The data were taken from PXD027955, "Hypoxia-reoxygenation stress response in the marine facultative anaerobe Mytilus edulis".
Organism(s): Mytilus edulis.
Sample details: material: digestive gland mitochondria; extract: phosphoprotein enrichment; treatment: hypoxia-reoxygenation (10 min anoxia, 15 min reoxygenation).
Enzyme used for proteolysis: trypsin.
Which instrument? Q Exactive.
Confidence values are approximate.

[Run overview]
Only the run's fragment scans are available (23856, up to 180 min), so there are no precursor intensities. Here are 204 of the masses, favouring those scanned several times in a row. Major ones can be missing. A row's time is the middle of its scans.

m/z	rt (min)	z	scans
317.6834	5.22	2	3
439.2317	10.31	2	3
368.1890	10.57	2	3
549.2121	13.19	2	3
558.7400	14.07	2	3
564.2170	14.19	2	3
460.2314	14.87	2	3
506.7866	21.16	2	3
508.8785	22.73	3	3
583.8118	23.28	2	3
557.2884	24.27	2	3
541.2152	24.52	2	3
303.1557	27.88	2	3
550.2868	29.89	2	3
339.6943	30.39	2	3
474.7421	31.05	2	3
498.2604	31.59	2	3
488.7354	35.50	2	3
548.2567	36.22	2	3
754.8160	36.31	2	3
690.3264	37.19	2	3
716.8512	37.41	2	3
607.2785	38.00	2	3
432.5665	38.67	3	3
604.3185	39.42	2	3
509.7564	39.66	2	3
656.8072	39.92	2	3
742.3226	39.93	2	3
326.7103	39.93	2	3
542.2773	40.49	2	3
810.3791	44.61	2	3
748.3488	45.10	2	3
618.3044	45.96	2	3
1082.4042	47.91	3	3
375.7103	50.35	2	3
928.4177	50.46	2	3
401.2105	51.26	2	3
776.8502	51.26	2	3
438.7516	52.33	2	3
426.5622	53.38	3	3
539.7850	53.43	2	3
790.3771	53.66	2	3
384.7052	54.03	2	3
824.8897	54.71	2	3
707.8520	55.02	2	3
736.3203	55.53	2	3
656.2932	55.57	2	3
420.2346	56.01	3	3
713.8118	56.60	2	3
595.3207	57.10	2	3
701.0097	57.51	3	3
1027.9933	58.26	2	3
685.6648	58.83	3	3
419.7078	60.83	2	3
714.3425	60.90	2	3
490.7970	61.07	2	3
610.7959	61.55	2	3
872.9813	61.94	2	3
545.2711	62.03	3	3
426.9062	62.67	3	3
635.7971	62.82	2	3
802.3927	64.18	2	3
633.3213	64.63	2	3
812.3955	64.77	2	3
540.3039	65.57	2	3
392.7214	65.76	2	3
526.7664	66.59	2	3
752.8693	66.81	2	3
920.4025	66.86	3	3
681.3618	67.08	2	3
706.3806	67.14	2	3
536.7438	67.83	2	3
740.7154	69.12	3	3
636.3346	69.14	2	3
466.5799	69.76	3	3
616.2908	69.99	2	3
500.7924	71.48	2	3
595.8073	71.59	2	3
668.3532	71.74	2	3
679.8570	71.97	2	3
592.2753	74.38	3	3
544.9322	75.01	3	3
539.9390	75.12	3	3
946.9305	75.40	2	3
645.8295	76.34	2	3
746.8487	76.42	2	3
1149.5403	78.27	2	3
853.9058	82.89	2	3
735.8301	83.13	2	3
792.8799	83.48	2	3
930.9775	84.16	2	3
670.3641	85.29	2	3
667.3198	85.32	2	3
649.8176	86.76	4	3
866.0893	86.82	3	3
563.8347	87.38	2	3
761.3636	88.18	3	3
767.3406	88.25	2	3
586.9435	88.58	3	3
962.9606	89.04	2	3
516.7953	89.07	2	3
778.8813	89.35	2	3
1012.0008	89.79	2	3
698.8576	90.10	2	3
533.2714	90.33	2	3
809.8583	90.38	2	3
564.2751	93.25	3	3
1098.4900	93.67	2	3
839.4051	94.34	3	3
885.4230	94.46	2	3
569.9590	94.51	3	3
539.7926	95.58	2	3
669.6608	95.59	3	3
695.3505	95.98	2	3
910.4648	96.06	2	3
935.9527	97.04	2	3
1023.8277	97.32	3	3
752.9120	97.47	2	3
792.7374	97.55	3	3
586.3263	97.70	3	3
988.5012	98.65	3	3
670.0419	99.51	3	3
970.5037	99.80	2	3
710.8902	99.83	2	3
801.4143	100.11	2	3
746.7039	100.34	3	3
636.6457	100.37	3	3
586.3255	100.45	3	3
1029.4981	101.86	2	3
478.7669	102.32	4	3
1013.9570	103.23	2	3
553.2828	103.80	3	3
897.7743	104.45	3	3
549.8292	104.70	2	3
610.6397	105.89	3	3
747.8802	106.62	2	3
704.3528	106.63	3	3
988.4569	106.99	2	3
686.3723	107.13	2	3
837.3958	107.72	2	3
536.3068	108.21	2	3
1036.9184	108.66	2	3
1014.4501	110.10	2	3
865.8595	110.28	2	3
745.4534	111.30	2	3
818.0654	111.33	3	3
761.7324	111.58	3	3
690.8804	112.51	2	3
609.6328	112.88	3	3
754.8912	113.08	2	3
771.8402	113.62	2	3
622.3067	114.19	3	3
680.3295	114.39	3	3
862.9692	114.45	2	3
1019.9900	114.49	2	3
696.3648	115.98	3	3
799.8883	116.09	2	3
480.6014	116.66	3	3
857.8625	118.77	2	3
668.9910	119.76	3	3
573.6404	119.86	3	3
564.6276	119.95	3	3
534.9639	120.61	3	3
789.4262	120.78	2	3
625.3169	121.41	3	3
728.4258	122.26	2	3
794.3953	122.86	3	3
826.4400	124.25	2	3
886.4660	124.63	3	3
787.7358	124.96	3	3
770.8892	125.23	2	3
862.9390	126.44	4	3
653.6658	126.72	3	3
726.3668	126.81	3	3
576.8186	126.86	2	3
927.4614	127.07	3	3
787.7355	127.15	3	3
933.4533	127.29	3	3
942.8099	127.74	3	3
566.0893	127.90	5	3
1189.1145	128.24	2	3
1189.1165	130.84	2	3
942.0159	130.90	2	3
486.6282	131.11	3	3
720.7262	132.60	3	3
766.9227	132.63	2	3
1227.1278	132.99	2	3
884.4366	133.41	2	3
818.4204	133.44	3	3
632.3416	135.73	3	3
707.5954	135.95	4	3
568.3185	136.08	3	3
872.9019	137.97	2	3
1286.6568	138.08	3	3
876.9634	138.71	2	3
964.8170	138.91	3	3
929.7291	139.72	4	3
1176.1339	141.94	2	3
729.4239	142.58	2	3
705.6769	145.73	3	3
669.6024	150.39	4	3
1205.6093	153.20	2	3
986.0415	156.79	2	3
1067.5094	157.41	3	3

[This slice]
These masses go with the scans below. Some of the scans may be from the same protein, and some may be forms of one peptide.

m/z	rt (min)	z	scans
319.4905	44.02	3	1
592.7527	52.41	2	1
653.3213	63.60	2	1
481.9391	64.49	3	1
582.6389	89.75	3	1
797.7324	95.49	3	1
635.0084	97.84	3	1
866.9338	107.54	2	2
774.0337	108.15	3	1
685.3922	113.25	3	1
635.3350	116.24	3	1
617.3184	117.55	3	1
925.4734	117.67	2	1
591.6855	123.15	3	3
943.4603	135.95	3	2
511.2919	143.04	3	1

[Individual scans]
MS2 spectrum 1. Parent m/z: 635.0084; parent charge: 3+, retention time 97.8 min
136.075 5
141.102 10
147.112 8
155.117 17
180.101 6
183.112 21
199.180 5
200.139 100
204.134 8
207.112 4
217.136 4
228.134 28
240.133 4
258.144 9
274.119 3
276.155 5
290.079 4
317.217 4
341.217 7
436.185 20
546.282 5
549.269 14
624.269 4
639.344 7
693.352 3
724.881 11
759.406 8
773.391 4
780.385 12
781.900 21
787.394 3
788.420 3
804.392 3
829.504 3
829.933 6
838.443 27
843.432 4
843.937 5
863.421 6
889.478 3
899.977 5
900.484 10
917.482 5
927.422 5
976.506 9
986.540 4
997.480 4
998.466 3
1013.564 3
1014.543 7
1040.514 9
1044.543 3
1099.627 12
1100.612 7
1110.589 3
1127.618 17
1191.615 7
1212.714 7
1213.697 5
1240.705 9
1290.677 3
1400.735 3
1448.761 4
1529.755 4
Peak identities:
y1	147.112
y2	276.155
y3	436.185
y4	549.269
y6	759.406
y8	1044.543
y9	1191.615
y10	1290.677
y12	1448.761
y12^2+	724.881
y13^2+	781.900
y14^2+	838.443
b2	228.134
b3	341.217
y2-H2O	258.144
y13-NH3^2+	773.391
y14-NH3^2+	829.933
a2	200.139
internal LC[Carbamidomethyl]	274.119
internal C[Carbamidomethyl]E	290.079
Likeliest peptide: NILNGTVFREPILC[Carbamidomethyl]EK (prob. 99%)
Protein: Isocitrate dehydrogenase [NADP] (MEDL_67662, A0A8S3VHW6)

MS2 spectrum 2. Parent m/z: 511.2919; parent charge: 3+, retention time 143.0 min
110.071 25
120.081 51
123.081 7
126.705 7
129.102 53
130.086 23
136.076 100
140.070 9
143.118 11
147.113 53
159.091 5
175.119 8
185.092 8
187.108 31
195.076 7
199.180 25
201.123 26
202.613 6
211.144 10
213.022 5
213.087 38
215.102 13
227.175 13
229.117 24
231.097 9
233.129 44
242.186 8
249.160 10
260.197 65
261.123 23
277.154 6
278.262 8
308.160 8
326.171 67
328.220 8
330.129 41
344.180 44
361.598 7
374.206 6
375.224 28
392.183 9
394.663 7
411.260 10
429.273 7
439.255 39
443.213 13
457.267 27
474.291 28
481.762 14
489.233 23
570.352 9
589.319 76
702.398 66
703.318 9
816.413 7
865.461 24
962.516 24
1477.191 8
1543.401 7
Peak identities:
y1	147.113
y2	260.197
y3	375.224
y4	474.291
y5	589.319
y6	702.398
y7	865.461
y8	962.516
y8^2+	481.762
b2	231.097
b3	344.180
b4	457.267
b5	570.352
y1-H2O	129.102
y1-NH3	130.086
y2-H2O	242.186
b2-H2O	213.087
b3-H2O	326.171
b4-H2O	439.255
a4	429.273
internal DV-CO	187.108
internal LI-CO	199.180
internal LD-CO	201.123
internal LP	211.144
internal DV	215.102
internal LI	227.175
internal LD	229.117
internal PY-CO	233.129
internal YL-CO	249.160
internal PY	261.123
internal YL	277.154
internal TLI	328.220
internal DVD	330.129
internal LPY	374.206
internal YLD	392.183
internal LDVD	443.213
internal PYLD	489.233
Imm-Y	136.076
Likeliest peptide: ETLILPYLDVDLK (prob. 99%)
Protein: Isocitrate dehydrogenase [NADP] (MEDL_67662, A0A8S3VHW6)

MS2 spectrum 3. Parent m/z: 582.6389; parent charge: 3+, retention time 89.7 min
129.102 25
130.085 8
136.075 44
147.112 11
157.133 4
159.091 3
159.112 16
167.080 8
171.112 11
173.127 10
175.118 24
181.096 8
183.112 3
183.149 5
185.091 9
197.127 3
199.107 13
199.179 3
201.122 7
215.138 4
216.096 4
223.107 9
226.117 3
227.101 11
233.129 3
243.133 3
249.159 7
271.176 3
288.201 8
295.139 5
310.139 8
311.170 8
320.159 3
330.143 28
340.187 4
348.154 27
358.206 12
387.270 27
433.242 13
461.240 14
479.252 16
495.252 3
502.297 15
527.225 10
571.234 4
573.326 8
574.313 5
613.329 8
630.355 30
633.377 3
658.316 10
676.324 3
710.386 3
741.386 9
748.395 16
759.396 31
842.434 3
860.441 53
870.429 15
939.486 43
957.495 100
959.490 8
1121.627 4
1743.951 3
Peak identities:
y1	175.118
y2	288.201
y3	387.270
y4	502.297
y5	630.355
y6	759.396
y7	860.441
y8	957.495
y8^2+	479.252
b2	201.122
b6	676.324
y2-NH3	271.176
y5-NH3	613.329
y6-H2O	741.386
y7-H2O	842.434
y8-H2O	939.486
b2-H2O	183.112
b3-H2O	311.170
b5-H2O	495.252
b6-H2O	658.316
a2	173.127
internal PS-H2O	167.080
internal PT-CO	171.112
internal PT-H2O	181.096
internal PS	185.091
internal PT	199.107
internal SQ	216.096
internal QP	226.117
internal PSY-H2O	330.143
internal PSY	348.154
internal PSYI	461.240
internal PTEQD	571.234
Imm-Y	136.075
Likeliest peptide: ISQPSYIPTEQDVLR (prob. 99%)
Protein: Guanine nucleotide-binding protein G(i) subunit alpha (MEDL_25129, A0A8S3RSG3)

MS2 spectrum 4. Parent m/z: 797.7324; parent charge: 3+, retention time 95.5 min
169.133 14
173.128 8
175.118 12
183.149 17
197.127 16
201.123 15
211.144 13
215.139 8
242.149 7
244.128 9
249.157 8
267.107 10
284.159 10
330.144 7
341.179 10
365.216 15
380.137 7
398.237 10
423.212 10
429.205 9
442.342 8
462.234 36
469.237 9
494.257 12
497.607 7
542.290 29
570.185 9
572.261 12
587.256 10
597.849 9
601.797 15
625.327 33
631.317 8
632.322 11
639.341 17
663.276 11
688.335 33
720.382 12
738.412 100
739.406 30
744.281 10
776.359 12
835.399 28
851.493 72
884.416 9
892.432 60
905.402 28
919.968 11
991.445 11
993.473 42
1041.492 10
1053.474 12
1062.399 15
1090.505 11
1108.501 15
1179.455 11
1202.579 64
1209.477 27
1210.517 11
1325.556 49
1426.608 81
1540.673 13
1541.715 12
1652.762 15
Peak identities: none
Likeliest peptide: none found

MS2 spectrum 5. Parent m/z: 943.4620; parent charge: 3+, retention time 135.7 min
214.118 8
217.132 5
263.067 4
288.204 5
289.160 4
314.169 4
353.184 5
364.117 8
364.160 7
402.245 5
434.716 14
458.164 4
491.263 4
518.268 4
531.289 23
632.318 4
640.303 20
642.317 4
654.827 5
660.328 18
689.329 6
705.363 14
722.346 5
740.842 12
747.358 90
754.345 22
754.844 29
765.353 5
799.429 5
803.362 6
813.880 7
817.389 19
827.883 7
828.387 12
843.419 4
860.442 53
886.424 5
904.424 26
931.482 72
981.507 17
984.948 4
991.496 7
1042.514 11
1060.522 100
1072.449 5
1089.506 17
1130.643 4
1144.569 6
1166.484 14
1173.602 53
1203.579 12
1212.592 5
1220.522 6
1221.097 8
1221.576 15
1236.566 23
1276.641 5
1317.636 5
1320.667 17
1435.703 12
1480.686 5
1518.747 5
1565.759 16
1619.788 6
Peak identities:
y2	289.160
y3	402.245
y4	531.289
y5	660.328
y6	747.358
y7	860.442
y8	931.482
y9	1060.522
y10	1173.602
y11	1320.667
y12	1435.703
b2	214.118
b6	705.363
b6^2+	353.184
b7^2+	434.716
b8	981.507
b8^2+	491.263
b9	1144.569
b12^2+	754.345
b13^2+	827.883
y5-H2O	642.317
y7-NH3	843.419
y9-H2O	1042.514
y14-CH4SO	1619.788
internal M[Oxidation]D	263.067
internal LEA	314.169
internal TM[Oxidation]D	364.117
internal PEH	364.160
internal PEHYL	640.303
internal PEHYLY	803.362
b12^2+ 13C	754.844
b13^2+ 13C	828.387
Likeliest peptide: NVKPEHYLYTM[Oxidation]DFLEAISEELNR at M+1 (prob. 99%)
Protein: Isocitrate dehydrogenase [NADP] (MEDL_67662, A0A8S3VHW6)

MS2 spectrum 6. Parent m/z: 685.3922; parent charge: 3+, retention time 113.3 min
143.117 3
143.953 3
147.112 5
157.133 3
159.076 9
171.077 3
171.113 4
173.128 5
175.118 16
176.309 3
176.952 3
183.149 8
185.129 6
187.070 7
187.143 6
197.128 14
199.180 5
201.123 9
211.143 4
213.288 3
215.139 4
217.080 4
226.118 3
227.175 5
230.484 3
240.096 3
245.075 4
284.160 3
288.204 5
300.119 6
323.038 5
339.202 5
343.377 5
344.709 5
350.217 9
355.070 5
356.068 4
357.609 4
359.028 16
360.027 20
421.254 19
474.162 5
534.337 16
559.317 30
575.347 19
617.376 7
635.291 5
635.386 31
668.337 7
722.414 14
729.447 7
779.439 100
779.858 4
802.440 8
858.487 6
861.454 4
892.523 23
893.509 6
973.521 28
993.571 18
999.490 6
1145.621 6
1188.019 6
Peak identities:
y1	175.118
y2	288.204
y5	575.347
y6	722.414
y7	779.439
y8	892.523
y9	993.571
b3	350.217
b4	421.254
b5	534.337
b6	635.386
b6-H2O	617.376
internal LG-CO	143.117
internal AI-CO	157.133
internal LG	171.113
internal LS-CO	173.128
internal PL-CO	183.149
internal AI	185.129
internal IT-CO	187.143
internal IT-H2O	197.128
internal LS	201.123
internal PL	211.143
internal IT	215.139
internal SE	217.080
Likeliest peptide: LVHAITPLSETLGFSTVLR (prob. 99%)
Protein: FusA (MEDL_41049, A0A8S3T2H5)

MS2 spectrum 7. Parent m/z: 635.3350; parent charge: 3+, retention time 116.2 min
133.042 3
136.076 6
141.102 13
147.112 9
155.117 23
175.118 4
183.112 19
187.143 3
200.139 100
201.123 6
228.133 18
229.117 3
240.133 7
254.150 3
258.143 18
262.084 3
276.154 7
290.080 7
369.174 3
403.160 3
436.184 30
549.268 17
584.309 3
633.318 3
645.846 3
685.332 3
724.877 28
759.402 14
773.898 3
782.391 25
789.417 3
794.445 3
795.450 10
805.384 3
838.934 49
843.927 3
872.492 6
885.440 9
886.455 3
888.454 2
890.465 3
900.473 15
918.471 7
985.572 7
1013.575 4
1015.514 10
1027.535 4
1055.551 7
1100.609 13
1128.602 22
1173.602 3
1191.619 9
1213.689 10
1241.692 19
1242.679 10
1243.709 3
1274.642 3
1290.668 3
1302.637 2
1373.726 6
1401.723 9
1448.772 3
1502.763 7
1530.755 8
Compared with scan 1, the neutral mass is about 0.98 Da heavier. Shared peaks include scan 1's b2, y1, y2, y3, y4, y6, y9 and y12^2+. Shifted by that mass, divided by the ion's charge: that scan's y13^2+ to 782.391, y14^2+ to 838.934.
Peak identities:
y1	147.112
y2	276.154
y3	436.184
y4	549.268
y6	759.402
y7	888.454
y9	1191.619
y10^2+	645.846
y12^2+	724.877
y13^2+	782.391
y14^2+	838.934
b2	228.133
y2-H2O	258.143
y9-H2O	1173.602
y11-H2O	1373.726
a2	200.139
internal TV-H2O	183.112
internal TV	201.123
internal LN[Deamidated]	229.117
internal C[Carbamidomethyl]E-CO	262.084
internal C[Carbamidomethyl]E	290.080
internal LC[Carbamidomethyl]E	403.160
Imm-C(cam)	133.042
Likeliest peptide: NILN[Deamidated]GTVFREPILC[Carbamidomethyl]EK (prob. 99%)
Protein: Isocitrate dehydrogenase [NADP] (MEDL_67662, A0A8S3VHW6)

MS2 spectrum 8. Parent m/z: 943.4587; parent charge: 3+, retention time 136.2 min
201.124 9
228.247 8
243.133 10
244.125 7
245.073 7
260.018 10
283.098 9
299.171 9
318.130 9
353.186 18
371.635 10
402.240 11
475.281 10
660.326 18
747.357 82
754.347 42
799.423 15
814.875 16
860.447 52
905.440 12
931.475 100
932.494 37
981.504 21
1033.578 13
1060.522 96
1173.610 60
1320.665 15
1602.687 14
Peak identities:
y3	402.240
y5	660.326
y6	747.357
y7	860.447
y8	931.475
y9	1060.522
y10	1173.610
y11	1320.665
b6^2+	353.186
b8	981.504
b12^2+	754.347
internal IS	201.124
internal LE	243.133
Likeliest peptide: NVKPEHYLYTM[Oxidation]DFLEAISEELNR at M+1 (prob. 90%)
Protein: Isocitrate dehydrogenase [NADP] (MEDL_67662, A0A8S3VHW6)

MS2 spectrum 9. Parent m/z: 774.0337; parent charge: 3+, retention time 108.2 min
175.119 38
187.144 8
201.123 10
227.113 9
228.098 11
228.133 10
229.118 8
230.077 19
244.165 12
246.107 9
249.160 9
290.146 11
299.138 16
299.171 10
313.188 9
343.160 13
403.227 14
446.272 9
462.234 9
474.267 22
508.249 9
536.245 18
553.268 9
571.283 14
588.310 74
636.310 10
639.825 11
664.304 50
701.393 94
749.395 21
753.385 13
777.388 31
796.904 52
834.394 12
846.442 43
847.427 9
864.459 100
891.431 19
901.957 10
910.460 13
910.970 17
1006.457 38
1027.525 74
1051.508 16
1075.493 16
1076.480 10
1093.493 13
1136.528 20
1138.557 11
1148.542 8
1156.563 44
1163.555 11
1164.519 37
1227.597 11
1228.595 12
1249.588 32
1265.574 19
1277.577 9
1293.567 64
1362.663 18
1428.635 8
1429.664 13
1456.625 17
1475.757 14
Peak identities:
y1	175.119
y2	290.146
y3	403.227
y4	474.267
y5	588.310
y6	701.393
y7	864.459
y8	1027.525
y9	1156.563
y10	1227.597
y12	1429.664
b4	536.245
b5	664.304
b6	777.388
b7	891.431
b8	1006.457
b9	1093.493
b10	1164.519
b11	1293.567
b12	1456.625
y5-NH3	571.283
y7-H2O	846.442
y7-NH3	847.427
y9-H2O	1138.557
b2-NH3	227.113
a4	508.249
a5	636.310
a6	749.395
a10	1136.528
a11	1265.574
a12	1428.635
internal LD-CO	201.123
internal LN	228.133
internal LD	229.118
internal ND	230.077
internal LNA	299.171
internal LND	343.160
internal YLNA	462.234
y10 13C	1228.595
Likeliest peptide: SREYQLNDSAEYYLNALDR (prob. 99%)
Protein: Guanine nucleotide-binding protein G(i) subunit alpha (MEDL_25129, A0A8S3RSG3)

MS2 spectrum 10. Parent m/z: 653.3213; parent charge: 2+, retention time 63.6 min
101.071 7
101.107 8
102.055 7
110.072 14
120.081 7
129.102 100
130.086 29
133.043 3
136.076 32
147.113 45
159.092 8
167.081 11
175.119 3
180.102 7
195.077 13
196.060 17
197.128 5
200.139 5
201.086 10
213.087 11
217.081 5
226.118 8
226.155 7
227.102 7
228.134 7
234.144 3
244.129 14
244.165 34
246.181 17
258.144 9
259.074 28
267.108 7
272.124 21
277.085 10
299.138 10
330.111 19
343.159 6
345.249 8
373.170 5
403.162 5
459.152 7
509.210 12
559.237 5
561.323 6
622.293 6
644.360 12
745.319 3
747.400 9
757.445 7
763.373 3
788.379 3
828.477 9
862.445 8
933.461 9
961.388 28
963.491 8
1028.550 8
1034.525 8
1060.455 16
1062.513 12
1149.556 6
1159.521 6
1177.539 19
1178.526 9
Peak identities:
y1	147.113
y2	246.181
y3	345.249
y5	561.323
y6	747.400
y8	933.461
y9	1062.513
y10	1177.539
b2	244.129
b3	373.170
b5	559.237
b6	745.319
b8	961.388
b9	1060.455
b10	1159.521
y1-H2O	129.102
y1-NH3	130.086
b2-H2O	226.118
b2-NH3	227.102
a1	101.107
internal WTD	403.162
Imm-E	102.055
Imm-W	159.092
Likeliest peptide: KDEGEWTDVVK (prob. 99%)
Protein: Eukaryotic translation initiation factor 3 subunit C (MEDL_54855, A0A8S3UKB2)

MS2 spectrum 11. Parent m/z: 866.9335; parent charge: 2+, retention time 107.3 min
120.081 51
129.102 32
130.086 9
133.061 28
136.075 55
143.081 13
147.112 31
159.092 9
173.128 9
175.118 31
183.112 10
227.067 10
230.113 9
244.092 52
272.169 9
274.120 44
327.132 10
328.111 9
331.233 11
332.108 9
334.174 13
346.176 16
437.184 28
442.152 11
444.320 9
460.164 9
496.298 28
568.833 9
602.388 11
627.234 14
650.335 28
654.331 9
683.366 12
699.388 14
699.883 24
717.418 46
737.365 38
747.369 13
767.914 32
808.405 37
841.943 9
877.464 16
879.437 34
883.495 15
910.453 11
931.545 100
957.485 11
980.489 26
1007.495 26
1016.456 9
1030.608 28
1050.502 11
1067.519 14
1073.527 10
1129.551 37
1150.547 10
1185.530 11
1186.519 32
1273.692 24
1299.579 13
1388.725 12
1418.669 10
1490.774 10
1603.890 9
Peak identities:
y1	147.112
y3	331.233
y4	444.320
y6	602.388
y7	717.418
y9	931.545
y10	1030.608
y12	1273.692
y13	1388.725
b2	244.092
b4	460.164
b9	1016.456
y1-H2O	129.102
y1-NH3	130.086
b2-NH3	227.067
b3-H2O	327.132
b3-NH3	328.111
b4-H2O	442.152
internal TDD	332.108
Likeliest peptide: DQTDDQVTIDSALAIK (prob. 99%)
Protein: Isocitrate dehydrogenase [NADP] (MEDL_67662, A0A8S3VHW6)

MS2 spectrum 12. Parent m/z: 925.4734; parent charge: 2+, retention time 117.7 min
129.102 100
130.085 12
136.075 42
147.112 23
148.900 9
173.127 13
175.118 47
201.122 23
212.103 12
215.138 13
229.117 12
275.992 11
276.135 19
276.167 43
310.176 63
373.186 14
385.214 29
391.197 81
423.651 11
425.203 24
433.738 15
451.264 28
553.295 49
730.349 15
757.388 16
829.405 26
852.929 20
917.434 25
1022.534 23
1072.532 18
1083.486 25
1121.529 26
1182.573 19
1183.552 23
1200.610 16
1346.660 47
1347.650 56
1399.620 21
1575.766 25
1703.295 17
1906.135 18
Peak identities:
y1	147.112
y2	310.176
y3	425.203
y4	553.295
y6	829.405
y10	1346.660
b2	276.167
b3	391.197
y1-H2O	129.102
y1-NH3	130.085
y9-NH3	1182.573
b3-H2O	373.186
Imm-Y	136.075
Likeliest peptide: FKDIFQEIFEKDYK (prob. 99%)
Protein: Isocitrate dehydrogenase [NADP] (MEDL_67662, A0A8S3VHW6)

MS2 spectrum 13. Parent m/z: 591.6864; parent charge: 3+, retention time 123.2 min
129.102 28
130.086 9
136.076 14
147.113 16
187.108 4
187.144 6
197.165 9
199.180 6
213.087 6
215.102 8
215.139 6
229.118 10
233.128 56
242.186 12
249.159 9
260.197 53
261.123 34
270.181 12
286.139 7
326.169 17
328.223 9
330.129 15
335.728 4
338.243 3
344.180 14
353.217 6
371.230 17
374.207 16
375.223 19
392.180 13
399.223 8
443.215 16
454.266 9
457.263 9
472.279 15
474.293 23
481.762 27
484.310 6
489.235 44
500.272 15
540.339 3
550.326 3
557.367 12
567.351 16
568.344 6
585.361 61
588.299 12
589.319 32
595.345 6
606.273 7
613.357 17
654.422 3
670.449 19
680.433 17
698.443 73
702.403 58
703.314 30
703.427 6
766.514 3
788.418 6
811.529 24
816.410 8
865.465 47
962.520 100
Relative to scan 2, this peptide measures about 241.18 Da heavier. Shared peaks include that scan's y2, y3, y4, y5, y6, y7, y8 and y8^2+. Moved by the same mass: scan 2's b2 to 472.279 (b4 here), b3 to 585.361 (b5 here), b4 to 698.443 (b6 here), b5 to 811.529 (b7 here).
Peak identities:
y1	147.113
y2	260.197
y3	375.223
y4	474.293
y5	589.319
y6	702.403
y7	865.465
y8	962.520
y8^2+	481.762
b2	242.186
b3	371.230
b4	472.279
b5	585.361
b6	698.443
b7	811.529
y1-H2O	129.102
y1-NH3	130.086
y4-NH3	457.263
b3-H2O	353.217
b4-H2O	454.266
b5-H2O	567.351
b6-H2O	680.433
a5	557.367
a6	670.449
internal DV-CO	187.108
internal TL-CO	187.144
internal DV	215.102
internal TL	215.139
internal LD	229.118
internal PY-CO	233.128
internal PY	261.123
internal ETL-H2O	326.169
internal TLI	328.223
internal DVD	330.129
internal ETL	344.180
internal LPY	374.207
internal YLD	392.180
internal LDVD	443.215
internal PYLD	489.235
internal PYLDV	588.299
Imm-Y	136.076
Likeliest peptide: IKETLILPYLDVDLK (prob. 99%)
Protein: Isocitrate dehydrogenase [NADP] (MEDL_67662, A0A8S3VHW6)

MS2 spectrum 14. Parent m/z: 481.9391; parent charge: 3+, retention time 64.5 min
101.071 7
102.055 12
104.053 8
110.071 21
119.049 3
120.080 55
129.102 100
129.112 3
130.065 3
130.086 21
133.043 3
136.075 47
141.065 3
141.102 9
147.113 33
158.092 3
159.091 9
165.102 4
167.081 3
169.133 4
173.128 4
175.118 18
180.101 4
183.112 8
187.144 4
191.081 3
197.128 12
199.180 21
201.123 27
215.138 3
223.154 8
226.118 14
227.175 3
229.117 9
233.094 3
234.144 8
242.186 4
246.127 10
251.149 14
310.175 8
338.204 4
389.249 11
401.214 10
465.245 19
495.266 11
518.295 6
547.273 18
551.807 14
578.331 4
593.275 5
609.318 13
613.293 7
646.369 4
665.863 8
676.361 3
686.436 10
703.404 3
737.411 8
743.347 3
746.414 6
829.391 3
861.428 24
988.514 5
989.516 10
Peak identities:
y1	147.113
y3	389.249
y4	518.295
y7	861.428
y8	989.516
y8^2+	495.266
y9^2+	551.807
y10^2+	609.318
y11^2+	665.863
b2	227.175
y1-H2O	129.102
y1-NH3	130.086
a2	199.180
Imm-E	102.055
Likeliest peptide: ILDLKDDLENKK (prob. 99%)
Protein: PPP1R16A (MEDL_64083, A0A8S3VCF6)

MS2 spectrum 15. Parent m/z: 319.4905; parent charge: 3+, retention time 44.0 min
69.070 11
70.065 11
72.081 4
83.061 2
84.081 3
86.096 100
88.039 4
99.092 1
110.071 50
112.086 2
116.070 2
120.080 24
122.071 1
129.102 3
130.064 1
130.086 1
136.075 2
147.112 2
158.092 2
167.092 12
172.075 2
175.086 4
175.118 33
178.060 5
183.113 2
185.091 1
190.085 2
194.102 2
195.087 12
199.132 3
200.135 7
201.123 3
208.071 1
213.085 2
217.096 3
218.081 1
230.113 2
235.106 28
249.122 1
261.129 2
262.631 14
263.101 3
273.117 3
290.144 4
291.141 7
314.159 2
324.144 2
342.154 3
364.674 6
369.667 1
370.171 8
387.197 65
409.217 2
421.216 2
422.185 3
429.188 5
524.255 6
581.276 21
Peak identities:
y1	175.118
y2	290.144
y3	387.197
y3^2+	194.102
y4	524.255
y4^2+	262.631
y5	581.276
y5^2+	291.141
y6^2+	364.674
y7^2+	422.185
y1-NH3	158.092
y2-NH3	273.117
y3-NH3	370.171
a2	201.123
internal GH-CO	167.092
internal PD-CO	185.091
internal GH	195.087
internal PD	213.085
internal DF-CO	235.106
internal DF	263.101
internal FGH	342.154
Imm-P	70.065
Imm-L/I	86.096
Imm-D	88.039
Imm-H	110.071
Imm-R-NH3	112.086
Imm-F	120.080
Likeliest peptide: IDFGHPDR (prob. 99%)
Protein: Guanine nucleotide-binding protein G(i) subunit alpha (MEDL_25129, A0A8S3RSG3)

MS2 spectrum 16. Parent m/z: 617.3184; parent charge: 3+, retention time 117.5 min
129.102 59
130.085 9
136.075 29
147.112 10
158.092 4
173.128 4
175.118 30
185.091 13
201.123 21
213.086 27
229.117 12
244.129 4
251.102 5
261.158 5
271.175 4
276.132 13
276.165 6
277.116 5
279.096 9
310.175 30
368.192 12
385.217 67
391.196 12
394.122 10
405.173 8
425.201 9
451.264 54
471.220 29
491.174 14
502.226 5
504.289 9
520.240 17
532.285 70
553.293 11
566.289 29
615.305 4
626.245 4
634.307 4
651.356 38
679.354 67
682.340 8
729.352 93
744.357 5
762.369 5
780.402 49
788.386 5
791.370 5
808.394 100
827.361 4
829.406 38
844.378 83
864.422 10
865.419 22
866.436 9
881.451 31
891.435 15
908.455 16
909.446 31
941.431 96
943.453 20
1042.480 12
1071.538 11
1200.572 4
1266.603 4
The same neutral mass as scan 12, in a different charge state and at about the same time. Shared peaks include that scan's b3, y1, y2, y3, y4 and y6.
Peak identities:
y1	147.112
y2	310.175
y3	425.201
y4	553.293
y5	682.340
y6	829.406
y8	1071.538
b3	391.196
b4	504.289
b5	651.356
b7	908.455
y1-H2O	129.102
y1-NH3	130.085
b4-NH3^2+	244.129
b6-NH3	762.369
b7-NH3	891.435
Imm-Y	136.075
Likeliest peptide: FKDIFQEIFEKDYK (prob. 99%)
Protein: Isocitrate dehydrogenase [NADP] (MEDL_67662, A0A8S3VHW6)

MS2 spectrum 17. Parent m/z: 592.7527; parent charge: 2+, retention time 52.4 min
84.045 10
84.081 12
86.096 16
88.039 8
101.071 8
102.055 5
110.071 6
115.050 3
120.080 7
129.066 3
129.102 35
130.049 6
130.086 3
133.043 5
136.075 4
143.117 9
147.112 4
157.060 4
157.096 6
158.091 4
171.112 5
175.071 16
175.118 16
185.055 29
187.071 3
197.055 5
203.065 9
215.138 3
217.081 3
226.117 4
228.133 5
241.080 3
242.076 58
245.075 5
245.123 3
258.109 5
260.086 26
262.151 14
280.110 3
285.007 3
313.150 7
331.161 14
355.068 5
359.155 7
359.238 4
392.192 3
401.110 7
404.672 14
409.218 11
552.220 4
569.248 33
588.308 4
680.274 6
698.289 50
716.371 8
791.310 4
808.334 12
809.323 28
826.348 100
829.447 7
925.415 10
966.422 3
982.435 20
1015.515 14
Peak identities:
y1	175.118
y2	262.151
y3	409.218
y4	569.248
y5	698.289
y6	826.348
y7	925.415
y8	982.435
b2	203.065
b3	260.086
b4	359.155
y1-NH3	158.091
y2-NH3	245.123
y3-NH3	392.192
y4-NH3	552.220
y5-H2O	680.274
y6-H2O	808.334
y6-NH3	809.323
y6-H2O^2+	404.672
b2-H2O	185.055
b3-H2O	242.076
a1	88.039
a2	175.071
a4	331.161
internal GV-CO	129.102
internal GV	157.096
internal VQ	228.133
internal QE	258.109
Imm-E-H2O	84.045
Imm-Q	101.071
Imm-E	102.055
Imm-F	120.080
Imm-C(cam)	133.043
Likeliest peptide: DSGVQEC[Carbamidomethyl]FSR (prob. 99%)
Protein: Guanine nucleotide-binding protein G(i) subunit alpha (MEDL_25129, A0A8S3RSG3)

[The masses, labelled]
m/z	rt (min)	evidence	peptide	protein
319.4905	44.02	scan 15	IDFGHPDR	Guanine nucleotide-binding protein G(i) subunit alpha (A0A8S3RSG3)
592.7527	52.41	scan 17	DSGVQEC[Carbamidomethyl]FSR	Guanine nucleotide-binding protein G(i) subunit alpha (A0A8S3RSG3)
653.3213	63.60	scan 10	KDEGEWTDVVK	Eukaryotic translation initiation factor 3 subunit C (A0A8S3UKB2)
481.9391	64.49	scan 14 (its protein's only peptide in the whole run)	ILDLKDDLENKK	PPP1R16A (A0A8S3VCF6) (rests on one peptide)
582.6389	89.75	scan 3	ISQPSYIPTEQDVLR	Guanine nucleotide-binding protein G(i) subunit alpha (A0A8S3RSG3)
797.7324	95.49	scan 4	not assigned	-
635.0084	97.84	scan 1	NILNGTVFREPILC[Carbamidomethyl]EK	Isocitrate dehydrogenase [NADP] (A0A8S3VHW6)
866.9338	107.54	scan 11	DQTDDQVTIDSALAIK	Isocitrate dehydrogenase [NADP] (A0A8S3VHW6)
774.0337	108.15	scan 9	SREYQLNDSAEYYLNALDR	Guanine nucleotide-binding protein G(i) subunit alpha (A0A8S3RSG3)
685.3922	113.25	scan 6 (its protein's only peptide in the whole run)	LVHAITPLSETLGFSTVLR	FusA (A0A8S3T2H5) (rests on one peptide)
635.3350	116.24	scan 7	NILN[Deamidated]GTVFREPILC[Carbamidomethyl]EK	Isocitrate dehydrogenase [NADP] (A0A8S3VHW6)
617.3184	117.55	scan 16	FKDIFQEIFEKDYK	Isocitrate dehydrogenase [NADP] (A0A8S3VHW6)
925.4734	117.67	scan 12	FKDIFQEIFEKDYK	Isocitrate dehydrogenase [NADP] (A0A8S3VHW6)
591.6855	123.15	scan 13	IKETLILPYLDVDLK	Isocitrate dehydrogenase [NADP] (A0A8S3VHW6)
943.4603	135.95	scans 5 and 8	NVKPEHYLYTM[Oxidation]DFLEAISEELNR at M+1	Isocitrate dehydrogenase [NADP] (A0A8S3VHW6)
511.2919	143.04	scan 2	ETLILPYLDVDLK	Isocitrate dehydrogenase [NADP] (A0A8S3VHW6)

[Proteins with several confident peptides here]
- Scans 1, 2, 5, 7, 8, 11, 12, 13 and 16: 6 peptides of Isocitrate dehydrogenase [NADP] (MEDL_67662, A0A8S3VHW6). These scans cover residues 64-78, 88-103, 139-154, 260-273 and 422-444 of its 448 residues.
- Scans 3, 9, 15 and 17: 4 peptides of Guanine nucleotide-binding protein G(i) subunit alpha (MEDL_25129, A0A8S3RSG3). These scans cover residues 93-100 and 133-176 of its 350 residues.